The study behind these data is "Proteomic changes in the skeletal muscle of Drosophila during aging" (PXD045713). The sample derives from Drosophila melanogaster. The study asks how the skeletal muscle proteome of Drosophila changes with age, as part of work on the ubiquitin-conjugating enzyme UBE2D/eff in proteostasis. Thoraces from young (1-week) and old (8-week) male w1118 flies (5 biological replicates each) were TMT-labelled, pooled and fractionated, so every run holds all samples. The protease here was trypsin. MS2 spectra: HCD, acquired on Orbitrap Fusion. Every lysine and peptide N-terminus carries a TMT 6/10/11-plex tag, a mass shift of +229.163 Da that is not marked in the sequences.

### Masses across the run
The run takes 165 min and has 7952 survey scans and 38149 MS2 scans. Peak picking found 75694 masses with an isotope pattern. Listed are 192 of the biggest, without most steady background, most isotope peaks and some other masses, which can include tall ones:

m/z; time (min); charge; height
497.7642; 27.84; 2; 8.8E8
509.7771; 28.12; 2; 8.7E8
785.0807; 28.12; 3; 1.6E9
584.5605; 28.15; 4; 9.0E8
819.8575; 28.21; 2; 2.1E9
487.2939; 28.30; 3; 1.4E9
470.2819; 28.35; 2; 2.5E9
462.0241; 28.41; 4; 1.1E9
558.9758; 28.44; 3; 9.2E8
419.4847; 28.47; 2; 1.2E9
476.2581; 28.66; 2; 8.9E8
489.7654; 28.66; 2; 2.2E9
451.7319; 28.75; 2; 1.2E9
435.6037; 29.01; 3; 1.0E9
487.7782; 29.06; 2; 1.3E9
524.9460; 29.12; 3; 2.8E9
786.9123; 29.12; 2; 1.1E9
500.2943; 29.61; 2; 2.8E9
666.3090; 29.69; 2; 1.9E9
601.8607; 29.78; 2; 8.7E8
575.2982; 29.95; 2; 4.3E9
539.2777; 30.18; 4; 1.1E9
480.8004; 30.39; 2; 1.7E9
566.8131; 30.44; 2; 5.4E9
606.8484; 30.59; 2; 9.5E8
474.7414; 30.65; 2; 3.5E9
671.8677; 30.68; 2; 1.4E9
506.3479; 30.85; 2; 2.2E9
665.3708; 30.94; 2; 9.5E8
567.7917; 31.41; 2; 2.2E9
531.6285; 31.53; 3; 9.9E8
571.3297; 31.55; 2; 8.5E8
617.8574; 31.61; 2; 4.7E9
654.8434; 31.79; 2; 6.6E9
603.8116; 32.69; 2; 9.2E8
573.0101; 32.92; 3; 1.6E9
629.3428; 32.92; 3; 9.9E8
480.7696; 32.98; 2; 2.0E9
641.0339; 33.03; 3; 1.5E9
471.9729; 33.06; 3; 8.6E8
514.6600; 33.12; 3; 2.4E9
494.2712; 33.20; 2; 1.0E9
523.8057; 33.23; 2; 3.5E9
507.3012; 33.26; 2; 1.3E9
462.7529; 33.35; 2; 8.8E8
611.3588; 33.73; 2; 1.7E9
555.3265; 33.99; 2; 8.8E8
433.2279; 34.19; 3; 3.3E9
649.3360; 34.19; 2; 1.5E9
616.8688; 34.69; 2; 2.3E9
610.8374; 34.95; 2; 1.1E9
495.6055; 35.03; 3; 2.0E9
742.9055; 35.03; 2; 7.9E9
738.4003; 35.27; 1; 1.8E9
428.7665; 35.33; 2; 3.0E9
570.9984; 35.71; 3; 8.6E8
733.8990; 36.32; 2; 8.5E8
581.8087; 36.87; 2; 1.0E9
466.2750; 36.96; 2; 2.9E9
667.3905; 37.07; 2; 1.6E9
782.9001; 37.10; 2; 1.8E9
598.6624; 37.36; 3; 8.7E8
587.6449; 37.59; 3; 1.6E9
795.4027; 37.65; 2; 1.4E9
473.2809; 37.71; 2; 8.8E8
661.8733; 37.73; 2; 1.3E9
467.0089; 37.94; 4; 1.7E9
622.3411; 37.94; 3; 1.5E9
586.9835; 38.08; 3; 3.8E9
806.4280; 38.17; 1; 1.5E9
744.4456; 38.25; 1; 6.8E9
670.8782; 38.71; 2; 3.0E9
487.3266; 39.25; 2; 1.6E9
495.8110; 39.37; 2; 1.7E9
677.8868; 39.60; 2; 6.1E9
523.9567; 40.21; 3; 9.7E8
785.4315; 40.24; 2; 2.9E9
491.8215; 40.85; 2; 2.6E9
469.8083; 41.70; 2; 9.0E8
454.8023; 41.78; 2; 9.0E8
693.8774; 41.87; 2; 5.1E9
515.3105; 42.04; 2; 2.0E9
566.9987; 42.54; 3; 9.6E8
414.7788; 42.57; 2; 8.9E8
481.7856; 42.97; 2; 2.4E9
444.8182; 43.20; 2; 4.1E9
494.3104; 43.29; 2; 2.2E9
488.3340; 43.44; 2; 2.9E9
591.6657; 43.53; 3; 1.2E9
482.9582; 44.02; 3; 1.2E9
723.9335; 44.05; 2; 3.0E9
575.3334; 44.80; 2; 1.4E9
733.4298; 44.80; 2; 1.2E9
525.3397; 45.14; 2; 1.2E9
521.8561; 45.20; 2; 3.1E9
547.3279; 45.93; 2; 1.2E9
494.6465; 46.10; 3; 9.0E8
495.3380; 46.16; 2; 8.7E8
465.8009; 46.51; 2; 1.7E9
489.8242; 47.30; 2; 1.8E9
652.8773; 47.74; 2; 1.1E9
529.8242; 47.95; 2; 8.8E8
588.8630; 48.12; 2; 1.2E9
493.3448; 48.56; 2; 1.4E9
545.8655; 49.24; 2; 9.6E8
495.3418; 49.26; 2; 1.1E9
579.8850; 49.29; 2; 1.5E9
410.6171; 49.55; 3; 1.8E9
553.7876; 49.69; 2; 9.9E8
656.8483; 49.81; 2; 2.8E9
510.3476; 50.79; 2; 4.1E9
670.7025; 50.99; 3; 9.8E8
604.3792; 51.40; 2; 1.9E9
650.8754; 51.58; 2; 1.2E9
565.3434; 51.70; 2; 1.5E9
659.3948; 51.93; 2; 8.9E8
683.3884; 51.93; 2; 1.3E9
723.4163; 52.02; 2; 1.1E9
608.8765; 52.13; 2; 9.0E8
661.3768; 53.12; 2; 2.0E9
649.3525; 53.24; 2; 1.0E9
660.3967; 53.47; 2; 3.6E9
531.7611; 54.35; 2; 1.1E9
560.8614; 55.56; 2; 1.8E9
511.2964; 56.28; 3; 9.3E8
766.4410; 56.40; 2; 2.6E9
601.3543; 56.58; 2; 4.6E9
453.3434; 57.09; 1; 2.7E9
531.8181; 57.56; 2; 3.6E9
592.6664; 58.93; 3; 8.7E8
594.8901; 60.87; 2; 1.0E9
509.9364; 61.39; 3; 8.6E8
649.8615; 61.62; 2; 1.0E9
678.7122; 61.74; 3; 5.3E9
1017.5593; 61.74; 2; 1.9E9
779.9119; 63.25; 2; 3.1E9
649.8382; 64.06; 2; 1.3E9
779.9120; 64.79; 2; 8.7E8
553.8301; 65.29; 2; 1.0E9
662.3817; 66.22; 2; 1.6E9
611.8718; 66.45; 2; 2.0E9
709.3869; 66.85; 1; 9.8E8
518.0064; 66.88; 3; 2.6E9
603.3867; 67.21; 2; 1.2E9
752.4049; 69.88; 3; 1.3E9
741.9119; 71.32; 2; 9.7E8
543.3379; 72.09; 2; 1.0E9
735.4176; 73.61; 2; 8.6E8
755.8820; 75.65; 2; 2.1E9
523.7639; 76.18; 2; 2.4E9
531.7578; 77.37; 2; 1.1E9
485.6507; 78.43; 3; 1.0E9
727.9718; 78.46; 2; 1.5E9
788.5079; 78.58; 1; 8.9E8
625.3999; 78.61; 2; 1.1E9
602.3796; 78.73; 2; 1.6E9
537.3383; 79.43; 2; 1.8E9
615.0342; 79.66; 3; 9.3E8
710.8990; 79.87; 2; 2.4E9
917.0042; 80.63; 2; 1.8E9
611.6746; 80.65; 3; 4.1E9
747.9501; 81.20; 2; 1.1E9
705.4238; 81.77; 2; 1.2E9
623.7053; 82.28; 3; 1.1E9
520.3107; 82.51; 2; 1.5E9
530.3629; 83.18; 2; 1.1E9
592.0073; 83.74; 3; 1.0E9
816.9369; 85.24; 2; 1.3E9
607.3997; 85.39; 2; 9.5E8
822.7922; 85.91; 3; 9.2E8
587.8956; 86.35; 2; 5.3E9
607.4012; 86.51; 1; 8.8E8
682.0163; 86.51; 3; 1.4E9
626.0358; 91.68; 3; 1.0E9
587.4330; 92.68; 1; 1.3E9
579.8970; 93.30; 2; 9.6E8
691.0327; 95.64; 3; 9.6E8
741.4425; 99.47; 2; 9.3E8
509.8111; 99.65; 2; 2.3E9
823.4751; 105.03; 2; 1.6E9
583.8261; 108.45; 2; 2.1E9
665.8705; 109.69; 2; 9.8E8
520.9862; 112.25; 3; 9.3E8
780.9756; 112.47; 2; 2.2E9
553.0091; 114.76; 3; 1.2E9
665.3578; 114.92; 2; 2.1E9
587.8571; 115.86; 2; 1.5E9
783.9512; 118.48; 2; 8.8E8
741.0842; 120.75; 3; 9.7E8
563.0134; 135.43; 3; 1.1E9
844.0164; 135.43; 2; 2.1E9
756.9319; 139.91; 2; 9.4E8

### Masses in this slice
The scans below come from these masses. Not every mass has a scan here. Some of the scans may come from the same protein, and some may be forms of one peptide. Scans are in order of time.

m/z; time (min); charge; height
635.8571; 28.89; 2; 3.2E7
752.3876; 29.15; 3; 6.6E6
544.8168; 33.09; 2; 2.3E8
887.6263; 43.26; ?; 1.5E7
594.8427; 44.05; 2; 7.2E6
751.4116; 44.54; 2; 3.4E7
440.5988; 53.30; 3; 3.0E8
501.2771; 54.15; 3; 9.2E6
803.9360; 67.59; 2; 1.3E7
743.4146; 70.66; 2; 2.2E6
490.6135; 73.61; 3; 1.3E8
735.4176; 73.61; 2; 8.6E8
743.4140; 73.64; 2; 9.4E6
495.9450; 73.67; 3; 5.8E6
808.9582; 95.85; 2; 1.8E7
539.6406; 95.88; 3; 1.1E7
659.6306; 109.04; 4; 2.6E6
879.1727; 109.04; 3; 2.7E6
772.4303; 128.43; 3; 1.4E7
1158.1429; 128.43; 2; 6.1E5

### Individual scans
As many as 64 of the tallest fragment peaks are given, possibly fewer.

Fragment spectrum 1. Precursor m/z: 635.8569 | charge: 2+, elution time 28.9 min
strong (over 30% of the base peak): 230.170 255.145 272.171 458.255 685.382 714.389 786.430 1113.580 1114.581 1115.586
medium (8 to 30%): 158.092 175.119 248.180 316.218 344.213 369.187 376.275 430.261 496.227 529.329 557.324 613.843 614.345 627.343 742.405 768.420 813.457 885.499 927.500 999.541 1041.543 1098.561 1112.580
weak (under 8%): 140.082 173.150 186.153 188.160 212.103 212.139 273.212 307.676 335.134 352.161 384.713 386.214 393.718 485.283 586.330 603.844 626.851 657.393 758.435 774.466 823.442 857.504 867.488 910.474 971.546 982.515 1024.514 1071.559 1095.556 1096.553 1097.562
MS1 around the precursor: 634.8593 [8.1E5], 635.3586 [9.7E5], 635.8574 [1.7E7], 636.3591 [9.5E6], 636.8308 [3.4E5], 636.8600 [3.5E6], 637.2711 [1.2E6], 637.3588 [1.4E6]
ID: NNVGATVNPR
Probability correct: 0.99
From: GH21617p (Q0IH02)
Peak assignments:
| m/z | ion |
|---|---|
| 230.17 | whole tag |
| 255.15 | y2-NH3 |
| 786.43 | b6 |
| 458.26 | b2 |
| 714.39 | y7 |
| 272.17 | y2 |
| 685.38 | b5 |
| 627.34 | p-NH3 2+ |
| 344.21 | b1 |
| 999.54 | b8 |
| 614.35 | b4 |
| 557.32 | b3 |
| 369.19 | y3-NH3 |
| 927.50 | y9 |
| 175.12 | y1 |
| 529.33 | a3 |
| 885.50 | b7 |
| 768.42 | b6-H2O |
| 813.46 | y8 |
| 430.26 | a2 |
| 316.22 | a1 |
| 158.09 | y1-NH3 |
| 867.49 | b7-H2O |
| 758.44 | a6 |
| 386.21 | y3 |
| 586.33 | y5 |
| 857.50 | a7 |
| 626.85 | p-H2O 2+ |
| 982.52 | b8-NH3 |
| 485.28 | y4 |
| 971.55 | a8 |
| 910.47 | y9-NH3 |
| 212.10 | internal-NP |

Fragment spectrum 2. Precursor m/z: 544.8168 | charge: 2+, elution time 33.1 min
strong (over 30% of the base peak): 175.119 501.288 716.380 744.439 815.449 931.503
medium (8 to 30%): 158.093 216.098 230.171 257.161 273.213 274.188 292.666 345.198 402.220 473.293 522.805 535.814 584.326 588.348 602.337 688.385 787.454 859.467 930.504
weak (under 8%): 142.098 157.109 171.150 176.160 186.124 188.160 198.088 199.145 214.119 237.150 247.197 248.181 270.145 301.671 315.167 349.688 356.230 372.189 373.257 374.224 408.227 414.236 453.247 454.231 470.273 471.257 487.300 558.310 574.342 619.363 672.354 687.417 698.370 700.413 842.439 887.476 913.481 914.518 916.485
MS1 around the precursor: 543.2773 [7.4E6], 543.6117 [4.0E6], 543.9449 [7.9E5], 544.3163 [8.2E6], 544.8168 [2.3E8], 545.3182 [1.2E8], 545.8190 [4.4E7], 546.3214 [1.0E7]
ID: DGVTNVVR
Probability correct: 0.99
From: AT15809p (mfas-RK, E8NH73)
Peak assignments:
| m/z | ion |
|---|---|
| 716.38 | b5 |
| 175.12 | y1 |
| 744.44 | y7 |
| 501.29 | b3 |
| 815.45 | b6 |
| 345.20 | b1 |
| 602.34 | b4 |
| 230.17 | whole tag |
| 257.16 | y2-NH3 |
| 787.45 | a6 |
| 402.22 | b2 |
| 473.29 | a3 |
| 158.09 | y1-NH3 |
| 584.33 | b4-H2O |
| 688.39 | a5 |
| 216.10 | internal-TN |
| 588.35 | y5 |
| 274.19 | y2 |
| 535.81 | p-H2O 2+ |
| 698.37 | b5-H2O |
| 315.17 | internal-VTN |
| 470.27 | y4-NH3 |
| 914.52 | b7 |
| 373.26 | y3 |
| 487.30 | y4 |
| 198.09 | internal-TN-H2O |
| 356.23 | y3-NH3 |
| 687.42 | y6 |
| 214.12 | internal-NV |
| 186.12 | internal-NV-CO |
| 199.15 | internal-VV |
| 171.15 | internal-VV-CO |
| 574.34 | a4 |
| 157.11 | y1-H2O |
| 374.22 | a2 |
| 372.19 | internal-GVTN |
| 414.24 | internal-VTNV |

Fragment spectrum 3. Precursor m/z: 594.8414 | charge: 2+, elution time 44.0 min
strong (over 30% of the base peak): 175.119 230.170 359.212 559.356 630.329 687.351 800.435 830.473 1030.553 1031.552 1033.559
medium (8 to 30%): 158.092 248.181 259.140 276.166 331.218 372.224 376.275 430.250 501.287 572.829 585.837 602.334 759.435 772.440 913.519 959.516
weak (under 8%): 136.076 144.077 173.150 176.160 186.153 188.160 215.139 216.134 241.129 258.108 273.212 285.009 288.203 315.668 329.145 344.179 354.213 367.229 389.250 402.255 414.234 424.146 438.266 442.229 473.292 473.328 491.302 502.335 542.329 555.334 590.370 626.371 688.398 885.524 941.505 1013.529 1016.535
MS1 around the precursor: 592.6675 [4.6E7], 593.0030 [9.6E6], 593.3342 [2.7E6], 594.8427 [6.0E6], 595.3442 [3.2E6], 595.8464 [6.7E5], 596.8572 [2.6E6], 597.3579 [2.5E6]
ID: EAAEGLLTR
Probability correct: 0.99
From: Serine/threonine-protein kinase mTor (mTor, Q9VK45)
Peak assignments:
| m/z | ion |
|---|---|
| 687.35 | b5 |
| 800.44 | b6 |
| 175.12 | y1 |
| 230.17 | whole tag |
| 830.47 | y8 |
| 559.36 | y5 |
| 630.33 | b4 |
| 359.21 | b1 |
| 913.52 | b7 |
| 501.29 | b3 |
| 259.14 | y2-NH3 |
| 772.44 | a6 |
| 430.25 | b2 |
| 331.22 | a1 |
| 759.44 | y7 |
| 158.09 | y1-NH3 |
| 585.84 | p-H2O 2+ |
| 372.22 | y3-NH3 |
| 276.17 | y2 |
| 602.33 | a4 |
| 402.26 | a2 |
| 688.40 | y6 |
| 389.25 | y3 |
| 215.14 | internal-LT |
| 473.29 | a3 |
| 885.52 | a7 |
| 258.11 | internal-AEG |
| 329.15 | internal-AAEG |
| 542.33 | y5-NH3 |
| 502.34 | y4 |

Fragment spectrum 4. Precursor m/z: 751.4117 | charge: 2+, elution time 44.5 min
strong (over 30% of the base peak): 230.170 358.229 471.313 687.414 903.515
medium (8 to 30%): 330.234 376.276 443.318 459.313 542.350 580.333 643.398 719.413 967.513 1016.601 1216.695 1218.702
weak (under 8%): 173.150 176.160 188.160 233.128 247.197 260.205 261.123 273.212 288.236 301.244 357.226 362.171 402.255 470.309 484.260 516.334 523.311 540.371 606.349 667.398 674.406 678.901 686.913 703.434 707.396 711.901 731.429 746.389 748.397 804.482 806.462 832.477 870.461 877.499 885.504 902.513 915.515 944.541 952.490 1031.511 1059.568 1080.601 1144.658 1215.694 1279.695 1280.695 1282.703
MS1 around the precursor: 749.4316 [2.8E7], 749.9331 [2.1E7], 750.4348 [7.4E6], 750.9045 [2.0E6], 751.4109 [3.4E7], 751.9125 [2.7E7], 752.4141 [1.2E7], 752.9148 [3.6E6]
ID: QIPYTM(ox)M(ox)K
Probability correct: 0.99
From: Phosphate carrier protein, mitochondrial (Mpcp1, Q7JUS9)
Peak assignments:
| m/z | ion |
|---|---|
| 358.23 | b1 |
| 471.31 | b2 |
| 230.17 | whole tag |
| 443.32 | a2 |
| 719.41 | p-CH4SO 2+ |
| 967.51 | y6-CH4SO |
| 330.23 | a1 |
| 376.28 | y1 |
| 459.31 | y2-CH4SO |
| 703.43 | a4 |
| 731.43 | b4 |
| 707.40 | y4-CH4SO |
| 832.48 | b5 |
| 606.35 | y3-CH4SO |
| 1080.60 | y7-CH4SO |
| 1031.51 | y6 |
| 804.48 | a5 |
| 540.37 | a3 |
| 870.46 | y5-CH4SO |
| 915.52 | b6-CH4SO |
| 523.31 | y2 |
| 362.17 | internal-PYT |

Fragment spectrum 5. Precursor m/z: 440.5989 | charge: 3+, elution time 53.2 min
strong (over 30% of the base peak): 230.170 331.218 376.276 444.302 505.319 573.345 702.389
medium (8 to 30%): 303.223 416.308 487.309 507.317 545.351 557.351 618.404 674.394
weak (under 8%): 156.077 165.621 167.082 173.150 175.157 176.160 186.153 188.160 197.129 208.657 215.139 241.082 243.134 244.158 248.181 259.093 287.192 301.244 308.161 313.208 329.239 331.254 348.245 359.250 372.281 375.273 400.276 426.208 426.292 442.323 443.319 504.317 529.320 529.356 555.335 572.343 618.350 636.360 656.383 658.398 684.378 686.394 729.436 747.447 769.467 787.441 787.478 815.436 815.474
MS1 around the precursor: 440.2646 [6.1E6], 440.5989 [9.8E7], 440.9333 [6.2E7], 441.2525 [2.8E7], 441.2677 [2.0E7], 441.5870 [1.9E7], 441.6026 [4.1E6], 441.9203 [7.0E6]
ID: TIEELEK
Probability correct: 0.99
From: Glycerol-3-phosphate dehydrogenase [NAD(+)], cytoplasmic (Gpdh1, P13706)
Peak assignments:
| m/z | ion |
|---|---|
| 376.28 | y1 |
| 505.32 | y2 |
| 573.35 | b3 |
| 702.39 | b4 |
| 444.30 | b2 |
| 331.22 | b1 |
| 230.17 | whole tag |
| 674.39 | a4 |
| 487.31 | y2-H2O |
| 545.35 | a3 |
| 416.31 | a2 |
| 618.40 | y3 |
| 303.22 | a1 |
| 244.16 | y2-H2O 2+ |
| 215.14 | internal-IE-CO |
| 241.08 | internal-EE-H2O |
| 426.29 | b2-H2O |
| 684.38 | b4-H2O |
| 815.47 | b5 |
| 747.45 | y4 |
| 729.44 | y4-H2O |
| 359.25 | y1-NH3 |
| 243.13 | internal-IE |
| 259.09 | internal-EE |
| 787.48 | a5 |
| 555.34 | b3-H2O |

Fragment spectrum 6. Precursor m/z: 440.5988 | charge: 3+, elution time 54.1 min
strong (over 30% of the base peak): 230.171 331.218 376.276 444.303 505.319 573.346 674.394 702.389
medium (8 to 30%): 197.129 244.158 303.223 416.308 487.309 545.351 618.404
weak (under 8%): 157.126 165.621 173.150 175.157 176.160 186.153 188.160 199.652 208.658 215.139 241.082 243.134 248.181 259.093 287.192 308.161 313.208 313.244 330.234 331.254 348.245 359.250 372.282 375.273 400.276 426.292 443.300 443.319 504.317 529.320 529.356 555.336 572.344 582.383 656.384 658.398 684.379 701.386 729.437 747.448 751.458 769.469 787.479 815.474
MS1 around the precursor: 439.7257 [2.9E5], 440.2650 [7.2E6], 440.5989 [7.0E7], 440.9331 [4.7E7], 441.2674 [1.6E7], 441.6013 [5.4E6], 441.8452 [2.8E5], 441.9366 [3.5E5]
The same precursor as scan 5. Shared peaks include that scan's b2, b3, b4, b5, y1, y2, y3 and y4.
ID: TIEELEK
Probability correct: 0.99
From: Glycerol-3-phosphate dehydrogenase [NAD(+)], cytoplasmic (Gpdh1, P13706)
Peak assignments:
| m/z | ion |
|---|---|
| 505.32 | y2 |
| 376.28 | y1 |
| 573.35 | b3 |
| 702.39 | b4 |
| 444.30 | b2 |
| 331.22 | b1 |
| 230.17 | whole tag |
| 674.39 | a4 |
| 487.31 | y2-H2O |
| 545.35 | a3 |
| 416.31 | a2 |
| 618.40 | y3 |
| 244.16 | y2-H2O 2+ |
| 303.22 | a1 |
| 215.14 | internal-IE-CO |
| 426.29 | b2-H2O |
| 241.08 | internal-EE-H2O |
| 684.38 | b4-H2O |
| 815.47 | b5 |
| 729.44 | y4-H2O |
| 747.45 | y4 |
| 359.25 | y1-NH3 |
| 243.13 | internal-IE |
| 259.09 | internal-EE |
| 787.48 | a5 |
| 555.34 | b3-H2O |

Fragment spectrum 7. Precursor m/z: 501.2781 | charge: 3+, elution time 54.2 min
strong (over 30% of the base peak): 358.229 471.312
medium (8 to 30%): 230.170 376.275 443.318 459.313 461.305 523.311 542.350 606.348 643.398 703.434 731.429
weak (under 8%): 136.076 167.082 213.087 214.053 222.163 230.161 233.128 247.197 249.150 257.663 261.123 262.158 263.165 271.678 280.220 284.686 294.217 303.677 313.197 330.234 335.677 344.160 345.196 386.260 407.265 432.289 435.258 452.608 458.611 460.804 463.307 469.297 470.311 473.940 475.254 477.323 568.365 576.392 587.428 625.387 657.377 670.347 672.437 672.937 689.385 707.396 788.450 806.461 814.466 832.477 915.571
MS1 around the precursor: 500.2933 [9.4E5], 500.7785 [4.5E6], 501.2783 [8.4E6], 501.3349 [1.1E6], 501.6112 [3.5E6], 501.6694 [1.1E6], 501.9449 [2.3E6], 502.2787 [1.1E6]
The same neutral mass as scan 4, in a different charge state, but 10 min later. Shared peaks include that scan's b1, b2, b4, b5, y1 and y2.
ID: QIPYTM(ox)M(ox)K
Probability correct: 0.99
From: Phosphate carrier protein, mitochondrial (Mpcp1, Q7JUS9)
Peak assignments:
| m/z | ion |
|---|---|
| 471.31 | b2 |
| 358.23 | b1 |
| 459.31 | y2-CH4SO |
| 376.28 | y1 |
| 230.17 | whole tag |
| 731.43 | b4 |
| 523.31 | y2 |
| 443.32 | a2 |
| 606.35 | y3-CH4SO |
| 703.43 | a4 |
| 330.23 | a1 |
| 814.47 | b5-H2O |
| 707.40 | y4-CH4SO |
| 233.13 | internal-PY-CO |
| 568.37 | b3 |
| 670.35 | y3 |
| 832.48 | b5 |
| 303.68 | y3-CH4SO 2+ |
| 230.16 | y2-CH4SO 2+ |
| 335.68 | y3 2+ |
| 262.16 | y2 2+ |
| 261.12 | internal-PY |
| 475.25 | internal-IPYT |
| 136.08 | Y immonium |

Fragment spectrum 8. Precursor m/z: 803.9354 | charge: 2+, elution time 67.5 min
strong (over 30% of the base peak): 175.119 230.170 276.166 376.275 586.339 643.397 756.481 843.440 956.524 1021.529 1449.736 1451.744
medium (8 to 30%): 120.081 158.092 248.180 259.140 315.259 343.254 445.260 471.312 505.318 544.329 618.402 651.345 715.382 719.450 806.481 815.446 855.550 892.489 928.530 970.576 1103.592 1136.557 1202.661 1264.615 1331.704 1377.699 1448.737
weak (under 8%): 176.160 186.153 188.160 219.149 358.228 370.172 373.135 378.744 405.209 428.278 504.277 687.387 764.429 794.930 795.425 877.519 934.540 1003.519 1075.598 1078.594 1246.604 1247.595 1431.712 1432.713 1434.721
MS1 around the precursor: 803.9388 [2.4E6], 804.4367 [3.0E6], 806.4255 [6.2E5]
ID: LQDEQIFVETR
Probability correct: 0.99
From: Tyrosine 3-monooxygenase (ple, P18459)
Peak assignments:
| m/z | ion |
|---|---|
| 230.17 | whole tag |
| 843.44 | b5 |
| 276.17 | y2 |
| 586.34 | b3 |
| 1021.53 | y8 |
| 956.52 | b6 |
| 175.12 | y1 |
| 343.25 | b1 |
| 715.38 | b4 |
| 1103.59 | b7 |
| 315.26 | a1 |
| 1264.62 | y10 |
| 471.31 | b2 |
| 892.49 | y7 |
| 120.08 | F immonium |
| 1136.56 | y9 |
| 815.45 | a5 |
| 259.14 | y2-NH3 |
| 651.35 | y5 |
| 158.09 | y1-NH3 |
| 1331.70 | b9 |
| 928.53 | a6 |
| 1202.66 | b8 |
| 373.14 | internal-QDE |
| 795.43 | p-NH3 2+ |
| 764.43 | y6 |
| 1247.60 | y10-NH3 |
| 504.28 | y4 |
| 1003.52 | y8-H2O |
| 405.21 | y3 |
| 1075.60 | a7 |
| 1246.60 | y10-H2O |
| 687.39 | a4 |
| 794.93 | p-H2O 2+ |

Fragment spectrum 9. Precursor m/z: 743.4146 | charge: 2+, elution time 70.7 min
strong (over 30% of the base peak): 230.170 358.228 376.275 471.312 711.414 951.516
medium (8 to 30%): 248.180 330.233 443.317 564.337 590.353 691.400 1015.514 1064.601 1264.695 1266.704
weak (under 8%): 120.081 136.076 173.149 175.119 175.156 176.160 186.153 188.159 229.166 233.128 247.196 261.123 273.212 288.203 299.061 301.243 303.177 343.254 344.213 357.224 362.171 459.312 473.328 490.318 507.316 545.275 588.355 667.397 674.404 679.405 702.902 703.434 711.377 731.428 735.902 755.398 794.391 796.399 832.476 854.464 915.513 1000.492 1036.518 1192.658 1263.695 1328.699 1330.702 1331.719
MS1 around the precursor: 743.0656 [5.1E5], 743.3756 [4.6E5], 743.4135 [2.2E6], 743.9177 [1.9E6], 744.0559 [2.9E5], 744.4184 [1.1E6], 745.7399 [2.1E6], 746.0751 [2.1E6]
Against scan 4, this peptide measures about 15.99 Da lighter. Shared peaks include scan 4's b1, b2, b4, b5 and y1. Shifted by that mass: that scan's y2 to 507.32, y6 to 1015.51.
ID: QIPYTM(ox)MK
Probability correct: 0.98
From: Phosphate carrier protein, mitochondrial (Mpcp1, Q7JUS9)
Peak assignments:
| m/z | ion |
|---|---|
| 358.23 | b1 |
| 951.52 | y6-CH4SO |
| 230.17 | whole tag |
| 711.41 | p-CH4SO 2+ |
| 471.31 | b2 |
| 376.28 | y1 |
| 443.32 | a2 |
| 330.23 | a1 |
| 691.40 | y4-CH4SO |
| 590.35 | y3-CH4SO |
| 1015.51 | y6 |
| 1064.60 | y7-CH4SO |
| 854.46 | y5-CH4SO |
| 507.32 | y2 |
| 832.48 | b5 |
| 731.43 | b4 |
| 703.43 | a4 |
| 362.17 | internal-PYT |
| 755.40 | y4 |
| 136.08 | Y immonium |
| 915.51 | b6-CH4SO |

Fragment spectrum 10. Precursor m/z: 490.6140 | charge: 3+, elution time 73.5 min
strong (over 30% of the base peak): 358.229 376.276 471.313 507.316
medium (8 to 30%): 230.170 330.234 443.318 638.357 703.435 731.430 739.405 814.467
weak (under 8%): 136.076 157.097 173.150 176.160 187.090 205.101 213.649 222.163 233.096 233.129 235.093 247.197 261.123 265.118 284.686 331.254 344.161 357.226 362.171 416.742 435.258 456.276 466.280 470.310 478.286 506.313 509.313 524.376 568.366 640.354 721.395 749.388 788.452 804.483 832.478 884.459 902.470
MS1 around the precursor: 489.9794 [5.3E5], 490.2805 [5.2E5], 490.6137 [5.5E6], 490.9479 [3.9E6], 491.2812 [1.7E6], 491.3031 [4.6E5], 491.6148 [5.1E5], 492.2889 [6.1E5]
Relative to scan 9, this peptide measures about 15.99 Da lighter. Shared peaks include scan 9's b1, b2, b4, b5, y1 and y2. Moved by the same mass: scan 9's y4 to 739.41.
ID: QIPYTMMK
Probability correct: 0.99
From: Phosphate carrier protein, mitochondrial (Mpcp1, Q7JUS9)
Peak assignments:
| m/z | ion |
|---|---|
| 471.31 | b2 |
| 507.32 | y2 |
| 358.23 | b1 |
| 376.28 | y1 |
| 638.36 | y3 |
| 731.43 | b4 |
| 230.17 | whole tag |
| 443.32 | a2 |
| 739.41 | y4 |
| 703.44 | a4 |
| 814.47 | b5-H2O |
| 330.23 | a1 |
| 832.48 | b5 |
| 233.13 | internal-PY-CO |
| 344.16 | internal-PYT-H2O |
| 205.10 | internal-TM-CO |
| 568.37 | b3 |
| 804.48 | a5 |
| 362.17 | internal-PYT |
| 261.12 | internal-PY |
| 884.46 | y5-H2O |
| 902.47 | y5 |
| 136.08 | Y immonium |
| 265.12 | internal-YT |
| 721.40 | y4-H2O |
| 233.10 | internal-TM |

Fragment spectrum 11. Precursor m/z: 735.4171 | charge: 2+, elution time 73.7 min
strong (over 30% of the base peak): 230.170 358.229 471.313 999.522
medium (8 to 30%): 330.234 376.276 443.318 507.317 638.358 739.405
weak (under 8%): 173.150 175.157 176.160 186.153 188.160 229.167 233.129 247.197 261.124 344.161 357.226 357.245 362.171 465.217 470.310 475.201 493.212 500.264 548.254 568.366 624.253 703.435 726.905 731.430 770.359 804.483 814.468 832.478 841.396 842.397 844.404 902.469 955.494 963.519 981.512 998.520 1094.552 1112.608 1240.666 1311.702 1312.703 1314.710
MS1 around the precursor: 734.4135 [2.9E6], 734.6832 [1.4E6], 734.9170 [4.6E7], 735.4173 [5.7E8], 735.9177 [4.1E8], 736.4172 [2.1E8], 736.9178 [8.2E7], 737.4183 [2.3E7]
The same neutral mass as scan 10, at another charge and at about the same time. Shared peaks include scan 10's b3, b4, b5, y1, y2, y3, y4 and y5.
ID: QIPYTMMK
Probability correct: 0.99
From: Phosphate carrier protein, mitochondrial (Mpcp1, Q7JUS9)
Peak assignments:
| m/z | ion |
|---|---|
| 358.23 | b1 |
| 999.52 | y6 |
| 471.31 | b2 |
| 230.17 | whole tag |
| 330.23 | a1 |
| 443.32 | a2 |
| 376.28 | y1 |
| 739.41 | y4 |
| 507.32 | y2 |
| 638.36 | y3 |
| 1112.61 | y7 |
| 902.47 | y5 |
| 362.17 | internal-PYT |
| 832.48 | b5 |
| 731.43 | b4 |
| 233.13 | internal-PY-CO |
| 493.21 | internal-PYTM |
| 261.12 | internal-PY |
| 981.51 | y6-H2O |
| 344.16 | internal-PYT-H2O |
| 963.52 | b6 |
| 703.44 | a4 |
| 726.91 | p-NH3 2+ |
| 624.25 | internal-PYTMM |
| 1094.55 | b7 |
| 568.37 | b3 |
| 804.48 | a5 |
| 814.47 | b5-H2O |
| 500.26 | y6 2+ |

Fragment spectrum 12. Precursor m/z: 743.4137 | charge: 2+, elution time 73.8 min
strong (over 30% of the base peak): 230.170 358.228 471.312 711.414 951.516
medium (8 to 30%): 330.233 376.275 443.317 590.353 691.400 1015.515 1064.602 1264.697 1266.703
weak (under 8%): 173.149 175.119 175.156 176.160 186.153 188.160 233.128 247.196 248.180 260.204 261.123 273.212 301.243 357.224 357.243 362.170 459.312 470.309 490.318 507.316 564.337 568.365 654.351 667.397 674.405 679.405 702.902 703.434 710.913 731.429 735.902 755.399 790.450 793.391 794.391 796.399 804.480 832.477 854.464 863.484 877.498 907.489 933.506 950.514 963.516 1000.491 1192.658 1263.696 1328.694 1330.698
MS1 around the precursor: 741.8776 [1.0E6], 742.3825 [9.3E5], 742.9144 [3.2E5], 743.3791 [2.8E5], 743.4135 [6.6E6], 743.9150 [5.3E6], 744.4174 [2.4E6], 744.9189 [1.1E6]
The same precursor as scan 9, but 3 min later. Shared peaks include that scan's b1, b2, b4, b5, y1, y2, y4 and y6.
ID: QIPYTM(ox)MK
Probability correct: 0.90
Competing matches: QIPYTMM(ox)K (confidence 0.10)
The fragments leave the site open.
From: Phosphate carrier protein, mitochondrial (Mpcp1, Q7JUS9)
Peak assignments (best match):
| m/z | ion |
|---|---|
| 358.23 | b1 |
| 951.52 | y6-CH4SO |
| 711.41 | p-CH4SO 2+ |
| 471.31 | b2 |
| 230.17 | whole tag |
| 443.32 | a2 |
| 330.23 | a1 |
| 376.28 | y1 |
| 691.40 | y4-CH4SO |
| 590.35 | y3-CH4SO |
| 1015.52 | y6 |
| 1064.60 | y7-CH4SO |
| 854.46 | y5-CH4SO |
| 507.32 | y2 |
| 731.43 | b4 |
| 832.48 | b5 |
| 703.43 | a4 |
| 362.17 | internal-PYT |
| 233.13 | internal-PY-CO |
| 755.40 | y4 |
| 261.12 | internal-PY |
| 804.48 | a5 |
| 654.35 | y3 |
| 568.37 | b3 |

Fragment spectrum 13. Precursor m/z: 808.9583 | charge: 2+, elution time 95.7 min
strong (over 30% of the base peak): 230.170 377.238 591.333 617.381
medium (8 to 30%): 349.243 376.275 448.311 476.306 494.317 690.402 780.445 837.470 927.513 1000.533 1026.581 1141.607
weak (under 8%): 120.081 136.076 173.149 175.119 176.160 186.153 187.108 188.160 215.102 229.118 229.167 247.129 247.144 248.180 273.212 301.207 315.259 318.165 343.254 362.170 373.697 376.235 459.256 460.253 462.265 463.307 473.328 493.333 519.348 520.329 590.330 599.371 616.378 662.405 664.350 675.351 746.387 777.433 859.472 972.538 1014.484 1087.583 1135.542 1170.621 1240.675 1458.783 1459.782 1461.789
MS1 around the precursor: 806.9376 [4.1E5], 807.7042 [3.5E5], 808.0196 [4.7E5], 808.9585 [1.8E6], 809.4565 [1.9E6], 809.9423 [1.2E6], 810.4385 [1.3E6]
ID: FVDVFYPGSK
Probability correct: 0.99
From: Glycerol-3-phosphate dehydrogenase [NAD(+)], cytoplasmic (Gpdh1, P13706)
Peak assignments:
| m/z | ion |
|---|---|
| 617.38 | y4 |
| 591.33 | b3 |
| 230.17 | whole tag |
| 377.24 | b1 |
| 1026.58 | y7 |
| 780.45 | y5 |
| 476.31 | b2 |
| 349.24 | a1 |
| 376.28 | y1 |
| 690.40 | b4 |
| 837.47 | b5 |
| 927.51 | y6 |
| 1000.53 | b6 |
| 1141.61 | y8 |
| 448.31 | a2 |
| 463.31 | y2 |
| 972.54 | a6 |
| 120.08 | F immonium |
| 520.33 | y3 |
| 136.08 | Y immonium |
| 1240.68 | y9 |
| 599.37 | y4-H2O |
| 362.17 | internal-DVF |
| 247.14 | internal-VF |
| 215.10 | internal-VD |
| 662.41 | a4 |
| 187.11 | internal-VD-CO |

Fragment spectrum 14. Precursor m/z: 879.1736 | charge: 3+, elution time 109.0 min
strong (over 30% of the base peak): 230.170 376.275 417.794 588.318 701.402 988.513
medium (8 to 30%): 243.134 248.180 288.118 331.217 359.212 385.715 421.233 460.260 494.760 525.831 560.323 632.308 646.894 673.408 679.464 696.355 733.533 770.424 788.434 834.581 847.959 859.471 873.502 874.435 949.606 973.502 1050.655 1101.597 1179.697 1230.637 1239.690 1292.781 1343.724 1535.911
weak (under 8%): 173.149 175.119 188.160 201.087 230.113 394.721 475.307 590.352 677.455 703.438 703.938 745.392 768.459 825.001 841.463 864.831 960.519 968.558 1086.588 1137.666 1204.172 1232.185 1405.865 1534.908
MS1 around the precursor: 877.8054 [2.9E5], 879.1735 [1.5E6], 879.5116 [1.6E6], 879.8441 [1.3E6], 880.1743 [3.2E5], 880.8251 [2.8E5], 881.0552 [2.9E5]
ID: ETQLSAEIELLETDTKK
Probability correct: 0.99
From: Adaptor protein complex 2, mu subunit, isoform A (AP-2mu, O62530)
Peak assignments:
| m/z | ion |
|---|---|
| 230.17 | whole tag |
| 988.51 | b7 |
| 588.32 | b3 |
| 417.79 | y3 2+ |
| 701.40 | b4 |
| 376.28 | y1 |
| 359.21 | b1 |
| 1230.64 | b9 |
| 788.43 | b5 |
| 834.58 | y3 |
| 1179.70 | y6 |
| 859.47 | b6 |
| 1050.66 | y5 |
| 460.26 | b2 |
| 1101.60 | b8 |
| 331.22 | a1 |
| 873.50 | p-NH3 3+ |
| 1292.78 | y7 |
| 525.83 | y5 2+ |
| 949.61 | y4 |
| 243.13 | internal-EI |
| 673.41 | a4 |
| 560.32 | a3 |
| 288.12 | internal-SAE |
| 646.89 | y7 2+ |
| 1535.91 | y9 iso1 |
| 1343.72 | b10 |
| 733.53 | y2 |
| 770.42 | b5-H2O |
| 703.94 | y8 2+ iso1 |
| 960.52 | a7 |
| 703.44 | y8 2+ |
| 1405.87 | y8 |
| 230.11 | internal-TQ |
| 475.31 | y4 2+ |
| 1534.91 | y9 |
| 841.46 | b6-H2O |
| 201.09 | internal-AE |
| 590.35 | y6 2+ |

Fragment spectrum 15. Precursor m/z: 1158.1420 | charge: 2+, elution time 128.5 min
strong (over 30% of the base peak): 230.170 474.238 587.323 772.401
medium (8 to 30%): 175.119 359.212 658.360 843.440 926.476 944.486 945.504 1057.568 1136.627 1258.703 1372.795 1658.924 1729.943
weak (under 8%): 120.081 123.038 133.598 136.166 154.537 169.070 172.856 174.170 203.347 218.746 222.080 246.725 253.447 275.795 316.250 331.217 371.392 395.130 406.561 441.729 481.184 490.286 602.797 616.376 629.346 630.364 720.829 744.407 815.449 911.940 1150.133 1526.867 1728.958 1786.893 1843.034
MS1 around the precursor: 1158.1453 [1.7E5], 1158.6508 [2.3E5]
ID: EDLANATLVTITNNIGSIAR
Probability correct: 0.99
From: pantothenate kinase (fbl, Q9NHN2)
Peak assignments:
| m/z | ion |
|---|---|
| 474.24 | b2 |
| 230.17 | whole tag |
| 772.40 | b5 |
| 587.32 | b3 |
| 944.49 | b7 |
| 843.44 | b6 |
| 658.36 | b4 |
| 1057.57 | b8 |
| 945.50 | y9 |
| 359.21 | b1 |
| 1258.70 | y12 |
| 175.12 | y1 |
| 926.48 | b7-H2O |
| 331.22 | a1 |
| 744.41 | a5 |
| 630.36 | a4 |
| 1728.96 | y17 |
| 616.38 | y6 |
| 815.45 | a6 |

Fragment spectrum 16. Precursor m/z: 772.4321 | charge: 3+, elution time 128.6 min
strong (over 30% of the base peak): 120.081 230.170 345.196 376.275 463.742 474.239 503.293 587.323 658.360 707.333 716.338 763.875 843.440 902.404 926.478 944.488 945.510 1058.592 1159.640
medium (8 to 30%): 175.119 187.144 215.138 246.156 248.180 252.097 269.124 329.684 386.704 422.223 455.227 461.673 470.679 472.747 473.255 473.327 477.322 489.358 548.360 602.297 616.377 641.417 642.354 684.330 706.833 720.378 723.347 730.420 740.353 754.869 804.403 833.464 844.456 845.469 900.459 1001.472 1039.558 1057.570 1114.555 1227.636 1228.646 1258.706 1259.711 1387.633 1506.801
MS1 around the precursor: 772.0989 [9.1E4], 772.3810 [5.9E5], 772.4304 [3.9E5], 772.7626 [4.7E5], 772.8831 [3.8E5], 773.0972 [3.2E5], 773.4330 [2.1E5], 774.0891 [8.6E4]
Same neutral mass as scan 15, at another charge and at about the same time. Shared peaks include that scan's b4, b6, b7, b8, y1, y6, y9 and y12.
ID: EDLANATLVTITNNIGSIAR
Probability correct: 0.98
From: pantothenate kinase (fbl, Q9NHN2)
Peak assignments:
| m/z | ion |
|---|---|
| 945.51 | y9 |
| 230.17 | whole tag |
| 658.36 | b4 |
| 926.48 | b7-H2O |
| 587.32 | b3 |
| 1159.64 | y11 |
| 944.49 | b7 |
| 843.44 | b6 |
| 503.29 | y5 |
| 1058.59 | y10 |
| 474.24 | b2 |
| 175.12 | y1 |
| 844.46 | y8 |
| 187.14 | internal-TL-CO |
| 1259.71 | y12 iso1 |
| 1057.57 | b8 |
| 730.42 | y7 |
| 473.26 | y9 2+ |
| 215.14 | internal-TL |
| 1258.71 | y12 |
| 616.38 | y6 |
| 1039.56 | b8-H2O |
| 246.16 | y2 |

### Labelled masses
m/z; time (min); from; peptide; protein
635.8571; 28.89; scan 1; NNVGATVNPR; GH21617p (Q0IH02)
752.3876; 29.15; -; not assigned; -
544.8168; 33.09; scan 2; DGVTNVVR; mfas-RK
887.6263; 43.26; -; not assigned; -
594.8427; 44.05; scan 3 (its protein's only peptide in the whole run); EAAEGLLTR; mTor (rests on one peptide)
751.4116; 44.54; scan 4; QIPYTM(ox)M(ox)K; Mpcp1
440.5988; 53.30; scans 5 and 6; TIEELEK; Gpdh1
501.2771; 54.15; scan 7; QIPYTM(ox)M(ox)K; Mpcp1
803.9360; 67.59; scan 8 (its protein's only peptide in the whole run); LQDEQIFVETR; ple (rests on one peptide)
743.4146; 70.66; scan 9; QIPYTM(ox)MK; Mpcp1
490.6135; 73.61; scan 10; QIPYTMMK; Mpcp1
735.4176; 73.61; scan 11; QIPYTMMK; Mpcp1
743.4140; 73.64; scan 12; QIPYTM(ox)MK (site uncertain); Mpcp1
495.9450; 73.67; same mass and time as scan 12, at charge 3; QIPYTM(ox)MK (site uncertain); Mpcp1
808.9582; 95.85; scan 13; FVDVFYPGSK; Gpdh1
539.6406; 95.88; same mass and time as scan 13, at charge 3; FVDVFYPGSK; Gpdh1
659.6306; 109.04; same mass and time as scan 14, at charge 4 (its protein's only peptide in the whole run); ETQLSAEIELLETDTKK; AP-2mu (rests on one peptide)
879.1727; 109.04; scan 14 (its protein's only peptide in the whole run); ETQLSAEIELLETDTKK; AP-2mu (rests on one peptide)
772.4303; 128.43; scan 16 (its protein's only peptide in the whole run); EDLANATLVTITNNIGSIAR; fbl (rests on one peptide)
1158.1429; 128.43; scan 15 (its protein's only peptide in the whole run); EDLANATLVTITNNIGSIAR; fbl (rests on one peptide)

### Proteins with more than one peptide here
- Scans 5, 6 and 13: 2 peptides of Glycerol-3-phosphate dehydrogenase [NAD(+)], cytoplasmic (Gpdh1, P13706). These scans cover residues 240-249 and 284-290 of its 363 residues.